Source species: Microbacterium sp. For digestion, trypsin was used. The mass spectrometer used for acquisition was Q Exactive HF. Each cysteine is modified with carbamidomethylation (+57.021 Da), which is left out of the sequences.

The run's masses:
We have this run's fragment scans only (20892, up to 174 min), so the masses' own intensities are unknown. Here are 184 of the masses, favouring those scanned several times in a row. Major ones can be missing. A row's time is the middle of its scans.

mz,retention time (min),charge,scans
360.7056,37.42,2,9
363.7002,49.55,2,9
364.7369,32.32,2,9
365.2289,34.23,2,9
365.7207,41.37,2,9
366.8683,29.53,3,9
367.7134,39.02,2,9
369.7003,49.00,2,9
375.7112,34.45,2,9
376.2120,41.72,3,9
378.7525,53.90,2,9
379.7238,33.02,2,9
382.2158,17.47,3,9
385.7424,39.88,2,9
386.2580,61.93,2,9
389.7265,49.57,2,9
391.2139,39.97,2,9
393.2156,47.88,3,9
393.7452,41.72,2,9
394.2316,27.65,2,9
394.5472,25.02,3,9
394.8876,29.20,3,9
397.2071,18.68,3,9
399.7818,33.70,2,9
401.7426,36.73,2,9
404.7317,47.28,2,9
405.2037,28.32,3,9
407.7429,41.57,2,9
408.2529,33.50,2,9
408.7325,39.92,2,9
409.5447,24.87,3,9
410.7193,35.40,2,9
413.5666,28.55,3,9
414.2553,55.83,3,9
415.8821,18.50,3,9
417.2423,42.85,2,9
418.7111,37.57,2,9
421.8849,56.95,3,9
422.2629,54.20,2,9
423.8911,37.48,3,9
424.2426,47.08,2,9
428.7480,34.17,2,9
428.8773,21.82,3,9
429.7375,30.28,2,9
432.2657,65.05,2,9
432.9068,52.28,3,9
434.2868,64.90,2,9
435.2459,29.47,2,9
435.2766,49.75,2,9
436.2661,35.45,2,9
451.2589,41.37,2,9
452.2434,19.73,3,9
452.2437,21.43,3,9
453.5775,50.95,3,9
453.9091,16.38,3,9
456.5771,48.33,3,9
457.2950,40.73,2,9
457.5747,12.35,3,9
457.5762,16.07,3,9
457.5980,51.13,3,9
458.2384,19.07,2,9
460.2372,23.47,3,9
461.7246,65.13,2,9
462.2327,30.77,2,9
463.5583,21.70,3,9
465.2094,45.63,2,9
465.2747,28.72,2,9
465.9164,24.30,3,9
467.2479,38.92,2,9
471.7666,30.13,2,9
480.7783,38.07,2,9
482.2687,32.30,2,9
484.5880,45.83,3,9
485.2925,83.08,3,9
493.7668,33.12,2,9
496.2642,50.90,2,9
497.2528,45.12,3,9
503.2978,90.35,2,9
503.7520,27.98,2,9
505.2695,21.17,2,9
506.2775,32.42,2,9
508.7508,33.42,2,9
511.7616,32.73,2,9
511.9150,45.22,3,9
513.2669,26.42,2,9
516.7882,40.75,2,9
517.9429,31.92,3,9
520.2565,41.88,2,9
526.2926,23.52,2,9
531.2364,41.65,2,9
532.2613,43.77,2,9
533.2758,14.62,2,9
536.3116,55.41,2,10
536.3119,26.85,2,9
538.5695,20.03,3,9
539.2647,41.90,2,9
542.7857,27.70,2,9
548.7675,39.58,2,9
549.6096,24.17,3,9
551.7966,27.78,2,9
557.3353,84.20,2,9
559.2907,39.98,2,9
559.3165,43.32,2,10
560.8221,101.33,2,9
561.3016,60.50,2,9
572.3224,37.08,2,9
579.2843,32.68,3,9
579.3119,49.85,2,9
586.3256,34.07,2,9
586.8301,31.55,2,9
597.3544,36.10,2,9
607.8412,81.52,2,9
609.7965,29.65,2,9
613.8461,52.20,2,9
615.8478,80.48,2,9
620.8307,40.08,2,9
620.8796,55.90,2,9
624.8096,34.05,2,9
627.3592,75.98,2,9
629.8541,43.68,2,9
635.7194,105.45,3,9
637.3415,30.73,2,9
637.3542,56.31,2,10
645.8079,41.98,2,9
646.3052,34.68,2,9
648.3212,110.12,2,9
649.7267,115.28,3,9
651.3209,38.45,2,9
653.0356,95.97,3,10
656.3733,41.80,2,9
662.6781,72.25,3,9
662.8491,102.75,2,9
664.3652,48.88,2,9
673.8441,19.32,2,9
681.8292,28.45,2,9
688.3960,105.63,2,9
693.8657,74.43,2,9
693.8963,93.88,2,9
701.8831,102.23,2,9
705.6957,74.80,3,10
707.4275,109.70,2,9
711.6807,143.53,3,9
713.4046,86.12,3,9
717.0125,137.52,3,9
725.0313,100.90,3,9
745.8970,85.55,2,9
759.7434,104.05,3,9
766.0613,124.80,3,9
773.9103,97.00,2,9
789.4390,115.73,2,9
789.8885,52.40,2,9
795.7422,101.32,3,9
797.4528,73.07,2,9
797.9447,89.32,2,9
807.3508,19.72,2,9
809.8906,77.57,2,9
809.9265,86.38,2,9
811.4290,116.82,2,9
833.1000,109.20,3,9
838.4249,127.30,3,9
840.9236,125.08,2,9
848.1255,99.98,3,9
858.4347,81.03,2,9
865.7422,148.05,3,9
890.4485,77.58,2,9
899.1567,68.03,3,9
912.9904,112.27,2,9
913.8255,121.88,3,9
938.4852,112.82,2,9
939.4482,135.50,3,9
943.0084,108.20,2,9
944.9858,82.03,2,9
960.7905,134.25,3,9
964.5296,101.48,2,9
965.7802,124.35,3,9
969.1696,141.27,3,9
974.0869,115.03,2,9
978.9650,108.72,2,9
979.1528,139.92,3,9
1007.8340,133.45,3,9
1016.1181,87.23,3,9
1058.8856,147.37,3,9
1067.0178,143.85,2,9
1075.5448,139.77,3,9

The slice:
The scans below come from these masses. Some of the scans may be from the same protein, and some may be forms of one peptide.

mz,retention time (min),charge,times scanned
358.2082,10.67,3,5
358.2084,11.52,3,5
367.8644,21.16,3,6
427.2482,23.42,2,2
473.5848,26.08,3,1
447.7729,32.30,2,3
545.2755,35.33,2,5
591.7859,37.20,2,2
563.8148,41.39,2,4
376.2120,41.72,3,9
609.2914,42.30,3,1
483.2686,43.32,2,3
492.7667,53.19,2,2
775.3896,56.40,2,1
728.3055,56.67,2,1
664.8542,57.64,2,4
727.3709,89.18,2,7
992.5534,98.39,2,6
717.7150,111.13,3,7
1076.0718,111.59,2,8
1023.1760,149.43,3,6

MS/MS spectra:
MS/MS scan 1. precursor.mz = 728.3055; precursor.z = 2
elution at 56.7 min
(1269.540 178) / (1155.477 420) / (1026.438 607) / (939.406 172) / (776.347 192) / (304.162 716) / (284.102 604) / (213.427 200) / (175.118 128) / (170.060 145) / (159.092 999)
Peak identities: 159.092 imm. W, 175.118 y1, 284.102 b2-NH3, 304.162 y2, 776.347 y6, 939.406 y7, 1026.438 y8, 1155.477 y9, 1269.540 y10
Interpretation: WNESYEDIDER
Posterior probability: 99%
Protein: ABC transporter ATP-binding protein (NMQ05_08180, A0ACD4BAW6, Microbacterium maritypicum)

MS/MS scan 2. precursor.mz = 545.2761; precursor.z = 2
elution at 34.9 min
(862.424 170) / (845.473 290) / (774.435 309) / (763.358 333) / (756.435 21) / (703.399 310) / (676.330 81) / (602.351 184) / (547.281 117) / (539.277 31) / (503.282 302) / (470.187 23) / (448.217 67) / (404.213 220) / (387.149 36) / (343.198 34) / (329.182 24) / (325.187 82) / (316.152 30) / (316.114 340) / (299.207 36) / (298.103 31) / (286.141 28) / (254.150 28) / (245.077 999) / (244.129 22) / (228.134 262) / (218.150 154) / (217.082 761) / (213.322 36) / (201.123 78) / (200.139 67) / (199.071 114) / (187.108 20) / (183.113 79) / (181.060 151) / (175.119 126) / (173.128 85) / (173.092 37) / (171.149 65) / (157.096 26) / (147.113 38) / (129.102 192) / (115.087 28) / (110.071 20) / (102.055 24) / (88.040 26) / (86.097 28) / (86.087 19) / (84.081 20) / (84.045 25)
Peak identities: 84.045 imm. E-H2O, 84.081 imm. K-NH3, 88.040 a1, 102.055 imm. E, 129.102 y1-H2O, 147.113 y1, 157.096 VG internal, 173.092 AT internal, 200.139 y2-H2O, 201.123 y2-NH3, 217.082 a2, 218.150 y2, 244.129 AAT internal, 245.077 b2, 286.141 VGE internal, 298.103 b3-H2O, 316.114 b3, 329.182 y3-H2O, 343.198 y7-H2O++, 387.149 b4, 404.213 y4, 470.187 b5-H2O, 503.282 y5, 602.351 y6, 703.399 y7, 774.435 y8, 845.473 y9
Interpretation: DEAATVVGEAK
Posterior probability: 99%
Protein: Uncharacterized protein (MLI01_31970, A0A4Y4BC04, Microbacterium maritypicum)
Likely also present: AGVVSEVSADR [z=2] - 175.119 y1, 228.134 b3, 448.217 y4, 547.281 y5, 676.330 y6, 763.358 y7, 862.424 y8

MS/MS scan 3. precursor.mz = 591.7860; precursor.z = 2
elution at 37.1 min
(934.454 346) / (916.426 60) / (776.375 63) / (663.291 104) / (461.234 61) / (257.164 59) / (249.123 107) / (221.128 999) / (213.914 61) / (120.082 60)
Peak identities: 120.082 imm. F, 221.128 a2, 249.123 b2, 461.234 y4, 663.291 y6, 776.375 y7, 916.426 y9-H2O, 934.454 y9
Interpretation: TFGTLSDGEQK
Posterior probability: 90%
Protein: ABC transporter ATP-binding protein (NMQ05_08180, A0ACD4BAW6, Microbacterium maritypicum)

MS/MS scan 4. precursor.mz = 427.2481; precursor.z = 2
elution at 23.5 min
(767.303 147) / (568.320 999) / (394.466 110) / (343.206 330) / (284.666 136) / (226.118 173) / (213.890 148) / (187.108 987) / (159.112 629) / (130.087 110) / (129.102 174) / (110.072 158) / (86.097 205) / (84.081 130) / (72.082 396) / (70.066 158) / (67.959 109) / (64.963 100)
Peak identities: 70.066 imm. P, 72.082 imm. V, 159.112 a2, 187.108 b2, 226.118 PQ internal, 284.666 y5++, 343.206 y3, 568.320 y5
Interpretation: SVVPQPAR
Posterior probability: 90%
Protein: AAA family ATPase (F6W70_10435, A0AAD3X890, Microbacterium maritypicum)

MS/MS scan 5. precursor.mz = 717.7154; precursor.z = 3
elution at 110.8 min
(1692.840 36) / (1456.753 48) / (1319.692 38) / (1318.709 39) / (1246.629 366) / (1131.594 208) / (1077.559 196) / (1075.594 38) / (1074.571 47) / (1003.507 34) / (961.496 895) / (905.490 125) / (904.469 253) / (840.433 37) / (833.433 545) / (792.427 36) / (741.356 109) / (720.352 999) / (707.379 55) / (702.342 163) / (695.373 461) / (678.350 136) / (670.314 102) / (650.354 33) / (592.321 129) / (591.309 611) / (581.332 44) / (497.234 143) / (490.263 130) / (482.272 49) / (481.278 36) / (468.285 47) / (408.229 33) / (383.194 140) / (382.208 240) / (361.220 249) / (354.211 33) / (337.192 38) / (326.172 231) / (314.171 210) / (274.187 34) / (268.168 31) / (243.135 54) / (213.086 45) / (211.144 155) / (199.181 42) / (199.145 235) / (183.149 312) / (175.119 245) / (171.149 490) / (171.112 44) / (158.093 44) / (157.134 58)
Peak identities: 158.093 y1-NH3, 171.112 LG internal, 171.149 a2, 175.119 y1, 183.149 PL-CO internal, 199.145 b2, 211.144 PL internal, 213.086 DP internal, 243.135 IE internal, 268.168 PLG internal, 274.187 y2, 314.171 b3, 326.172 DPL internal, 361.220 y3, 382.208 PLGN internal, 383.194 DPLG internal, 490.263 y4, 581.332 b6, 591.309 y5, 678.350 b7-NH3, 695.373 b7, 702.342 y6-H2O, 720.352 y6, 792.427 b8, 833.433 y7, 904.469 y8, 961.496 y9, 1003.507 b10-NH3, 1074.571 y10, 1077.559 b11, 1131.594 y11, 1246.629 y12, 1318.709 b14, 1456.753 y14
Interpretation: VVDPLGNPIDGLGAIETESVR
Posterior probability: 99%
Protein: F0F1 ATP synthase subunit alpha (atpA, A0ACD4B1R8, Microbacterium maritypicum)

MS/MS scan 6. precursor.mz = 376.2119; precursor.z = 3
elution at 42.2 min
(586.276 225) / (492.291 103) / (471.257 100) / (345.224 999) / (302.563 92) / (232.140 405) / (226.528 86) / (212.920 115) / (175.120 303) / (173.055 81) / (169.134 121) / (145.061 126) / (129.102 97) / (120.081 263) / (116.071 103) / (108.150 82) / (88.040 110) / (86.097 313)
Peak identities: 86.097 imm. L/I, 88.040 a1, 175.120 y1, 232.140 y2, 345.224 y3, 471.257 b4
Interpretation: DNKLDPVIGR
Posterior probability: 99%
Protein: ATP-dependent Clp protease ATP-binding protein (F6W70_02015, A0A4Y4BBA9, Microbacterium maritypicum)

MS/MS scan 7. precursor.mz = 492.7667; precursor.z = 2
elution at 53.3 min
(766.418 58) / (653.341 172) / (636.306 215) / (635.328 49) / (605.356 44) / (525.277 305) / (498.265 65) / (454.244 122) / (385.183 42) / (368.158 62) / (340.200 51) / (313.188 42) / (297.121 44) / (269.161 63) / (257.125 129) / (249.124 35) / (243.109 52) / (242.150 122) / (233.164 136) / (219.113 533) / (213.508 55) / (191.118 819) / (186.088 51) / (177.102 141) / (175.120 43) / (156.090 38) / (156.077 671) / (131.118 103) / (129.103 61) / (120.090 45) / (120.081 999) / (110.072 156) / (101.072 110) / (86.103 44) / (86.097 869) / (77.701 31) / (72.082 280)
Peak identities: 86.097 imm. L/I, 101.072 imm. Q, 110.072 imm. H, 120.081 imm. F, 156.077 y1, 186.088 AN internal, 191.118 a2, 219.113 b2, 242.150 IQ internal, 257.125 ANA internal, 269.161 y2, 313.188 IQA internal, 340.200 y3, 385.183 QANA internal, 454.244 y4, 525.277 y5, 636.306 y6-NH3, 653.341 y6, 766.418 y7
Interpretation: AFIQANALH
Posterior probability: 99%
Protein: Threonine synthase (thrC, A0A4Y4B651, Microbacterium maritypicum)

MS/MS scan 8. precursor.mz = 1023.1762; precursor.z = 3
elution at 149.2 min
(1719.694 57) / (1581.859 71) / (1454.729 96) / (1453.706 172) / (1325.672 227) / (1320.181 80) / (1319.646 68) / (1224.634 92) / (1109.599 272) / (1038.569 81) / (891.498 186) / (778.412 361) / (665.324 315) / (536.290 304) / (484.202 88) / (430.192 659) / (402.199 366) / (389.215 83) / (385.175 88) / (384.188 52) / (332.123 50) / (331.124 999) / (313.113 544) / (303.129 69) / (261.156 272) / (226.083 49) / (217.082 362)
Peak identities: 217.082 b2, 261.156 y3, 303.129 a3, 313.113 b3-H2O, 331.124 b3, 389.215 y4, 402.199 a4, 430.192 b4, 536.290 y5, 665.324 y6, 778.412 y7, 891.498 y8, 1038.569 y9, 1109.599 y10, 1224.634 y11, 1319.646 y24++, 1325.672 y12
Interpretation: DTNVLDDATVAELEKQTDAFILEFQGGK
Posterior probability: 99%
Protein: F0F1 ATP synthase subunit alpha (atpA, A0ACD4B1R8, Microbacterium maritypicum)

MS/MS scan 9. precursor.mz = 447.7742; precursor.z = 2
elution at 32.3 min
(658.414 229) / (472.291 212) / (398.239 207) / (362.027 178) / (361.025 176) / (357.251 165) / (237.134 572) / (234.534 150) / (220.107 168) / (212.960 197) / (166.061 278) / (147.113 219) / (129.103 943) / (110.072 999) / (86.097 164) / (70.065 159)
Peak identities: 70.065 imm. P, 86.097 imm. L/I, 110.072 imm. H, 129.103 y1-H2O, 147.113 y1, 237.134 b2, 357.251 y3, 398.239 y7++, 658.414 y6
Interpretation: VHITSPIK
Posterior probability: 99%
Protein: 50S ribosomal protein L9 (rplI, A0ACD4B6M7, Microbacterium maritypicum)

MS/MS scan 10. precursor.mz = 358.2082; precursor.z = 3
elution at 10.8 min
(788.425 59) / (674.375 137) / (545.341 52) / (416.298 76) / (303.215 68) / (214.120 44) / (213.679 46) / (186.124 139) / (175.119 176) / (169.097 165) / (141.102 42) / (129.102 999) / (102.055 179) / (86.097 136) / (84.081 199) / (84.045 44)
Peak identities: 84.045 imm. E-H2O, 84.081 imm. K-NH3, 86.097 imm. L/I, 102.055 imm. E, 169.097 b2-NH3, 175.119 y1, 186.124 b2, 303.215 y2, 416.298 y3, 545.341 y4, 788.425 y6
Interpretation: GKVNEELKR
Posterior probability: 99%
Protein: ATP-dependent Clp protease ATP-binding protein (F6W70_02015, A0A4Y4BBA9, Microbacterium maritypicum)

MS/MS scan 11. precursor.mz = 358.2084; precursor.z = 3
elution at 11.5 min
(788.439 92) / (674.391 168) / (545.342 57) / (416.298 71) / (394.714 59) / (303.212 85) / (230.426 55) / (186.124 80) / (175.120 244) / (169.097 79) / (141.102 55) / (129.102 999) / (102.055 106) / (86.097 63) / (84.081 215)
The same precursor as scan 10. Shared peaks include that scan's b2, y1, y2, y3, y4 and y6.
Peak identities: 84.081 imm. K-NH3, 86.097 imm. L/I, 102.055 imm. E, 169.097 b2-NH3, 175.120 y1, 186.124 b2, 303.212 y2, 394.714 y6++, 416.298 y3, 545.342 y4, 674.391 y5, 788.439 y6
Interpretation: GKVNEELKR
Posterior probability: 99%
Protein: ATP-dependent Clp protease ATP-binding protein (F6W70_02015, A0A4Y4BBA9, Microbacterium maritypicum)

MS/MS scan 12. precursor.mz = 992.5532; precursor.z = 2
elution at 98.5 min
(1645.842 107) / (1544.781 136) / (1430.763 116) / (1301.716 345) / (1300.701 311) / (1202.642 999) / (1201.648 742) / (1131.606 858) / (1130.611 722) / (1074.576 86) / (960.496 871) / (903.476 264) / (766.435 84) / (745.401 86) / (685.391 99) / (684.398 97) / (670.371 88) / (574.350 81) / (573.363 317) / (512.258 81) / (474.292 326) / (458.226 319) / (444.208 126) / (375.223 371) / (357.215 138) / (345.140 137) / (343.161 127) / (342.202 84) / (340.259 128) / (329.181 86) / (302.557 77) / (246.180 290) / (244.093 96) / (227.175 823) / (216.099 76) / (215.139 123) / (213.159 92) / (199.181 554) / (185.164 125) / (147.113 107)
Peak identities: 147.113 y1, 199.181 a2, 215.139 LT internal, 216.099 TN internal, 227.175 b2, 244.093 NE internal, 246.180 y2, 329.181 LTN internal, 340.259 b3, 343.161 NEV internal, 345.140 TNE internal, 357.215 y3-H2O, 375.223 y3, 444.208 TNEV internal, 458.226 LTNE internal, 474.292 y4, 573.363 y5, 670.371 y6-H2O, 684.398 b6, 745.401 y7, 766.435 b7-NH3, 903.476 y9, 960.496 y10, 1130.611 y12, 1131.606 y12 iso1, 1201.648 y13, 1202.642 y13 iso1, 1300.701 y14
Interpretation: LILTNEVAGLGSAGDVVEVK
Posterior probability: 99%
Protein: 50S ribosomal protein L9 (rplI, A0ACD4B6M7, Microbacterium maritypicum)

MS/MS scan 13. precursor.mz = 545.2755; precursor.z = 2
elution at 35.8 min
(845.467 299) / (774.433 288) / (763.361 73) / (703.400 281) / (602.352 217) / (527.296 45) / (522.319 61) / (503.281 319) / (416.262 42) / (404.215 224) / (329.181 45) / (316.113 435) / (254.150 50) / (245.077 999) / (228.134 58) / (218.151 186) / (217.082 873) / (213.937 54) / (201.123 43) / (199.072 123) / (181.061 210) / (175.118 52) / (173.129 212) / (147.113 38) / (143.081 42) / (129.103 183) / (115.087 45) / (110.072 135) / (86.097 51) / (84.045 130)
Same precursor as scan 2. The peaks in common include that scan's y1, y2, y4, y5, y6, y7, y8 and y9.
Peak identities: 84.045 imm. E-H2O, 115.087 AA-CO internal, 129.103 y1-H2O, 143.081 AA internal, 147.113 y1, 201.123 y2-NH3, 217.082 a2, 218.151 y2, 245.077 b2, 316.113 b3, 329.181 y3-H2O, 404.215 y4, 503.281 y5, 602.352 y6, 703.400 y7, 774.433 y8, 845.467 y9
Interpretation: DEAATVVGEAK
Posterior probability: 99%
Protein: Uncharacterized protein (MLI01_31970, A0A4Y4BC04, Microbacterium maritypicum)

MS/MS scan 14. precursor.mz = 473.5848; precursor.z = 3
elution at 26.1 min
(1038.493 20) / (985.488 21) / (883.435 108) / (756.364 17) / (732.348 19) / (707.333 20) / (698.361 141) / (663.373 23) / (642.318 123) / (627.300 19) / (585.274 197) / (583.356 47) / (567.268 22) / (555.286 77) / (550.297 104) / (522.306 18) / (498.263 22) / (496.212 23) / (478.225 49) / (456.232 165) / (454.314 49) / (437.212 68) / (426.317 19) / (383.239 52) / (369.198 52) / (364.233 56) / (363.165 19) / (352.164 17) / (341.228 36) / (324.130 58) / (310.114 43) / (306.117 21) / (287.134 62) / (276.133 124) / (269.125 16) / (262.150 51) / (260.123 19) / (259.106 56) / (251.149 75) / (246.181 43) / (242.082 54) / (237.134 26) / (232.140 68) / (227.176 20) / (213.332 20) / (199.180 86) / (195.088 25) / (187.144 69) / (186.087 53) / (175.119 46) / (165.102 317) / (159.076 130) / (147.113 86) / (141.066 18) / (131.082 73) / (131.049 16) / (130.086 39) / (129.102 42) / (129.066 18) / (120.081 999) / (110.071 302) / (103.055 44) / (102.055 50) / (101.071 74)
Peak identities: 102.055 imm. E, 110.071 imm. H, 129.102 y1-H2O, 130.086 y1-NH3, 147.113 y1, 199.180 a2, 227.176 b2, 246.181 y2, 306.117 HGE-H2O internal, 310.114 GDH internal, 324.130 HGE internal, 364.233 b3, 383.239 y3, 437.212 LHGE internal, 498.263 y4, 522.306 a5, 550.297 b5, 555.286 y5, 642.318 y6, 663.373 b6, 756.364 y7, 1038.493 y10-NH3
Interpretation: ILHGELNSGDHVK
Posterior probability: 99%
Protein: ATP-dependent Clp protease ATP-binding protein (F6W70_02015, A0A4Y4BBA9, Microbacterium maritypicum)

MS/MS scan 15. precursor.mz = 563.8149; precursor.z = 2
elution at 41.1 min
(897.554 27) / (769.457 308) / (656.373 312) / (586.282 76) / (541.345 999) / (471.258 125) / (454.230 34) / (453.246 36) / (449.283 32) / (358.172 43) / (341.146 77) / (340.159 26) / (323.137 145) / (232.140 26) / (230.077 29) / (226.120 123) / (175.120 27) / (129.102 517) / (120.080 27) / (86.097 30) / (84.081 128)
Same neutral mass as scan 6, at another charge. Recurring here: that scan's b4, y1 and y2.
Peak identities: 84.081 imm. K-NH3, 86.097 imm. L/I, 175.120 y1, 230.077 b2, 232.140 y2, 340.159 b3-H2O, 341.146 b3-NH3, 358.172 b3, 449.283 y8++, 453.246 b4-H2O, 454.230 b4-NH3, 471.258 b4, 541.345 y5, 586.282 b5, 656.373 y6, 769.457 y7, 897.554 y8
Interpretation: DNKLDPVIGR
Posterior probability: 99%
Protein: ATP-dependent Clp protease ATP-binding protein (F6W70_02015, A0A4Y4BBA9, Microbacterium maritypicum)

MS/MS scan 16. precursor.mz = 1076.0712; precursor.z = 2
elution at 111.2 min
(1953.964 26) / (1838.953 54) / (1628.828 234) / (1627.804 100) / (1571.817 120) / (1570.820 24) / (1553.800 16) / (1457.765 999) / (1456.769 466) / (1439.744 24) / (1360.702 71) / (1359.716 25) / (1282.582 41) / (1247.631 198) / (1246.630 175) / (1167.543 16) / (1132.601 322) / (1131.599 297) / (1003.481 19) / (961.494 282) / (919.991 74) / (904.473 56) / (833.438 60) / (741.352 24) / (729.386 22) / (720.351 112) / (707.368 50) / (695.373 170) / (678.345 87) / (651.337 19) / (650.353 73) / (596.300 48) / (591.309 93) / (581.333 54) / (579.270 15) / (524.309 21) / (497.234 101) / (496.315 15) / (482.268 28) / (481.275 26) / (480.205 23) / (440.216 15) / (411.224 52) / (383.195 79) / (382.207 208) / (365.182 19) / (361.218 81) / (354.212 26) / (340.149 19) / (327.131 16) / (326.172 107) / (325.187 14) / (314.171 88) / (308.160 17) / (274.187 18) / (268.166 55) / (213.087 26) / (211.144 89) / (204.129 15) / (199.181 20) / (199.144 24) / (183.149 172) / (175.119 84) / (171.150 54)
Same neutral mass as scan 5, in a different charge state and at about the same time. Recurring here: scan 5's y5, y6, y7, y8, y9, y11, y12 and y14.
Peak identities: 171.150 a2, 175.119 y1, 183.149 PL-CO internal, 199.144 b2, 211.144 PL internal, 213.087 DP internal, 268.166 PLG internal, 274.187 y2, 314.171 b3, 325.187 NPI internal, 326.172 DPL internal, 361.218 y3, 382.207 PLGN internal, 383.195 DPLG internal, 411.224 b4, 440.216 NPID internal, 496.315 a5, 524.309 b5, 581.333 b6, 591.309 y5, 678.345 b7-NH3, 695.373 b7, 720.351 y6, 833.438 y7, 904.473 y8, 961.494 y9, 1131.599 y11, 1132.601 y11 iso1, 1246.630 y12, 1247.631 y12 iso1, 1359.716 y13, 1439.744 y14-NH3, 1456.769 y14, 1553.800 y15-NH3, 1570.820 y15
Interpretation: VVDPLGNPIDGLGAIETESVR
Posterior probability: 99%
Protein: F0F1 ATP synthase subunit alpha (atpA, A0ACD4B1R8, Microbacterium maritypicum)

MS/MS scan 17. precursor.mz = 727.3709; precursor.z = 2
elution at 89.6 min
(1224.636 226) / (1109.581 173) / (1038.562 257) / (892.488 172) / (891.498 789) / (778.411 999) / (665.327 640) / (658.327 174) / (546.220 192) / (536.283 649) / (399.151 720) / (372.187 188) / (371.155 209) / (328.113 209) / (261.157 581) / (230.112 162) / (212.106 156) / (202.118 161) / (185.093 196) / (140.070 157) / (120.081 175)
Compared with scan 8, the neutral mass is about 1613.78 Da lighter. Shared peaks include that scan's y3, y5, y6, y7, y8, y9 and y11.
Peak identities: 120.081 imm. F, 202.118 a2, 212.106 b2-H2O, 230.112 b2, 261.157 y3, 328.113 b3-NH3, 372.187 y4-NH3, 399.151 b4-NH3, 536.283 y5, 546.220 b5-NH3, 658.327 b6-H2O, 665.327 y6, 778.411 y7, 891.498 y8, 1038.562 y9, 1224.636 y11
Interpretation: QTDAFILEFQGGK
Posterior probability: 99%
Protein: F0F1 ATP synthase subunit alpha (atpA, A0ACD4B1R8, Microbacterium maritypicum)

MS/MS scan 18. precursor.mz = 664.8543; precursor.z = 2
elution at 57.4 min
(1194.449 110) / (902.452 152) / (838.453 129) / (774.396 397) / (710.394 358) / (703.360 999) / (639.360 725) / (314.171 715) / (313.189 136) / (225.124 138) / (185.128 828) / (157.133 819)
Peak identities: 157.133 a2, 185.128 b2, 313.189 LQA internal, 314.171 b3, 639.360 y6-CH4SO, 703.360 y6, 710.394 y7-CH4SO, 774.396 y7, 838.453 y8-CH4SO, 902.452 y8
Interpretation: ALELQAPGVM[+15.9949]QR
Posterior probability: 90%
Protein: F0F1 ATP synthase subunit alpha (atpA, A0ACD4B1R8, Microbacterium maritypicum)

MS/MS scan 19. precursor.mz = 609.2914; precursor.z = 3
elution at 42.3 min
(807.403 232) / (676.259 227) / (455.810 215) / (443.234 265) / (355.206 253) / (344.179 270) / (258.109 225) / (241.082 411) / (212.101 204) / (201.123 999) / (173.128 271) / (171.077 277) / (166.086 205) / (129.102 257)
Peak identities: 129.102 y1-H2O, 241.082 b2-H2O, 344.179 a3, 355.206 y3, 807.403 y7
Interpretation: [+42.0106]-TDISTSAAETHVTDAHK
Posterior probability: 60%
Protein: Cytidylate kinase (cmk, A0A4Y4B8N2, Microbacterium maritypicum), if the peptide is right

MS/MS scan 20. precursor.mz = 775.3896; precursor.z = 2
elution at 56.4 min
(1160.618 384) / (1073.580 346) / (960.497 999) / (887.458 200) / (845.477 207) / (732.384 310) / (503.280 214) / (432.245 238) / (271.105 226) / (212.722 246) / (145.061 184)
Peak identities: 145.061 b2, 271.105 b4-H2O, 432.245 y4, 503.280 y5, 732.384 y7, 845.477 y8, 960.497 y9, 1073.580 y10, 1160.618 y11
Interpretation: SGGSTSIDITQAGIDK
Posterior probability: 99%
Protein: HAD-IIB family hydrolase (NMQ05_13930, A0ACD4B4F2, Microbacterium maritypicum)

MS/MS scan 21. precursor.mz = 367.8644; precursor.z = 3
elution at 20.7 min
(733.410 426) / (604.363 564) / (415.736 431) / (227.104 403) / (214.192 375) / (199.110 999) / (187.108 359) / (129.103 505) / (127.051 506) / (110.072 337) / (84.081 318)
Peak identities: 84.081 imm. K-NH3, 129.103 y1-H2O, 187.108 y3-NH3++, 415.736 y7++, 604.363 y5, 733.410 y6
Interpretation: GDVPETLKDK
Posterior probability: 90%
Protein: ATP-dependent Clp protease ATP-binding protein (F6W70_02015, A0A4Y4BBA9, Microbacterium maritypicum)

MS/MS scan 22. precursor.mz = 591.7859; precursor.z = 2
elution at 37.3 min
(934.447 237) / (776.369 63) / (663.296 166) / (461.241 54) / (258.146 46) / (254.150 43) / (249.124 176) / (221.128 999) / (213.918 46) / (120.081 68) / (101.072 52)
The same precursor as scan 3 and at about the same time. The peaks in common include scan 3's b2, y4, y6, y7 and y9.
Peak identities: 101.072 imm. Q, 120.081 imm. F, 221.128 a2, 249.124 b2, 258.146 y2-NH3, 461.241 y4, 663.296 y6, 776.369 y7, 934.447 y9
Interpretation: TFGTLSDGEQK
Posterior probability: 90%
Protein: ABC transporter ATP-binding protein (NMQ05_08180, A0ACD4BAW6, Microbacterium maritypicum)

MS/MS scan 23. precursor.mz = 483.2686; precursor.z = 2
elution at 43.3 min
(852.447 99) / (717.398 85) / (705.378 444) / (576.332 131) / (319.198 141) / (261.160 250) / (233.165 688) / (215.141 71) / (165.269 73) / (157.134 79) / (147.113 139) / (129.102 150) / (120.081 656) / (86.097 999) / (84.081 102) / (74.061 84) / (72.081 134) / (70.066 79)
Peak identities: 72.081 imm. V, 74.061 imm. T, 84.081 imm. K-NH3, 86.097 imm. L/I, 120.081 imm. F, 129.102 y1-H2O, 147.113 y1, 233.165 a2, 261.160 b2, 319.198 y3, 576.332 y6, 705.378 y7, 852.447 y8
Interpretation: LFEASVTAK
Posterior probability: 99%
Protein: Amino acid-binding ACT protein (NMQ05_16120, A0ACD4B5G4, Microbacterium maritypicum)

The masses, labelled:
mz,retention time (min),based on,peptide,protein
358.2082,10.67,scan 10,GKVNEELKR,ATP-dependent Clp protease ATP-binding protein (A0A4Y4BBA9)
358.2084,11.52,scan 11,GKVNEELKR,ATP-dependent Clp protease ATP-binding protein (A0A4Y4BBA9)
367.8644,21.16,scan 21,GDVPETLKDK,ATP-dependent Clp protease ATP-binding protein (A0A4Y4BBA9)
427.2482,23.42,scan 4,SVVPQPAR,AAA family ATPase (A0AAD3X890)
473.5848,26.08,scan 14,ILHGELNSGDHVK,ATP-dependent Clp protease ATP-binding protein (A0A4Y4BBA9)
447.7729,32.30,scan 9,VHITSPIK,rplI
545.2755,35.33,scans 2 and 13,DEAATVVGEAK,Uncharacterized protein (A0A4Y4BC04)
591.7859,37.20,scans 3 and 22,TFGTLSDGEQK,ABC transporter ATP-binding protein (A0ACD4BAW6)
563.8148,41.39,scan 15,DNKLDPVIGR,ATP-dependent Clp protease ATP-binding protein (A0A4Y4BBA9)
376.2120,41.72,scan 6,DNKLDPVIGR,ATP-dependent Clp protease ATP-binding protein (A0A4Y4BBA9)
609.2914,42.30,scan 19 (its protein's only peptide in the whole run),[+42.0106]-TDISTSAAETHVTDAHK (uncertain),"cmk, if the peptide is right (rests on one peptide)"
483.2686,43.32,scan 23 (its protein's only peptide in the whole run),LFEASVTAK,Amino acid-binding ACT protein (A0ACD4B5G4) (rests on one peptide)
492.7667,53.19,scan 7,AFIQANALH,thrC
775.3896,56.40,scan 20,SGGSTSIDITQAGIDK,HAD-IIB family hydrolase (A0ACD4B4F2)
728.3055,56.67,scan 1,WNESYEDIDER,ABC transporter ATP-binding protein (A0ACD4BAW6)
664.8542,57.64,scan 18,ALELQAPGVM[+15.9949]QR,atpA
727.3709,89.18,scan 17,QTDAFILEFQGGK,atpA
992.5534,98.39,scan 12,LILTNEVAGLGSAGDVVEVK,rplI
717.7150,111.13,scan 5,VVDPLGNPIDGLGAIETESVR,atpA
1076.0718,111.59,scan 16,VVDPLGNPIDGLGAIETESVR,atpA
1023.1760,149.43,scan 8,DTNVLDDATVAELEKQTDAFILEFQGGK,atpA

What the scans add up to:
- Scans 1, 3 and 22: 2 peptides of ABC transporter ATP-binding protein (NMQ05_08180, A0ACD4BAW6, Microbacterium maritypicum). These scans cover residues 112-122 and 140-150 of its 261 residues.
- Scans 5, 8, 16, 17 and 18: 4 peptides of F0F1 ATP synthase subunit alpha (atpA, A0ACD4B1R8, Microbacterium maritypicum). These scans cover residues 111-143 and 488-515 of its 546 residues.
- Scans 6, 10, 11, 14, 15 and 21: 4 peptides of ATP-dependent Clp protease ATP-binding protein (F6W70_02015, A0A4Y4BBA9, Microbacterium maritypicum). These scans cover residues 184-193, 236-245, 695-703 and 789-801 of its 844 residues.
- Scans 9 and 12: 2 peptides of 50S ribosomal protein L9 (rplI, A0ACD4B6M7, Microbacterium maritypicum). These scans cover residues 4-23 and 116-123 of its 150 residues.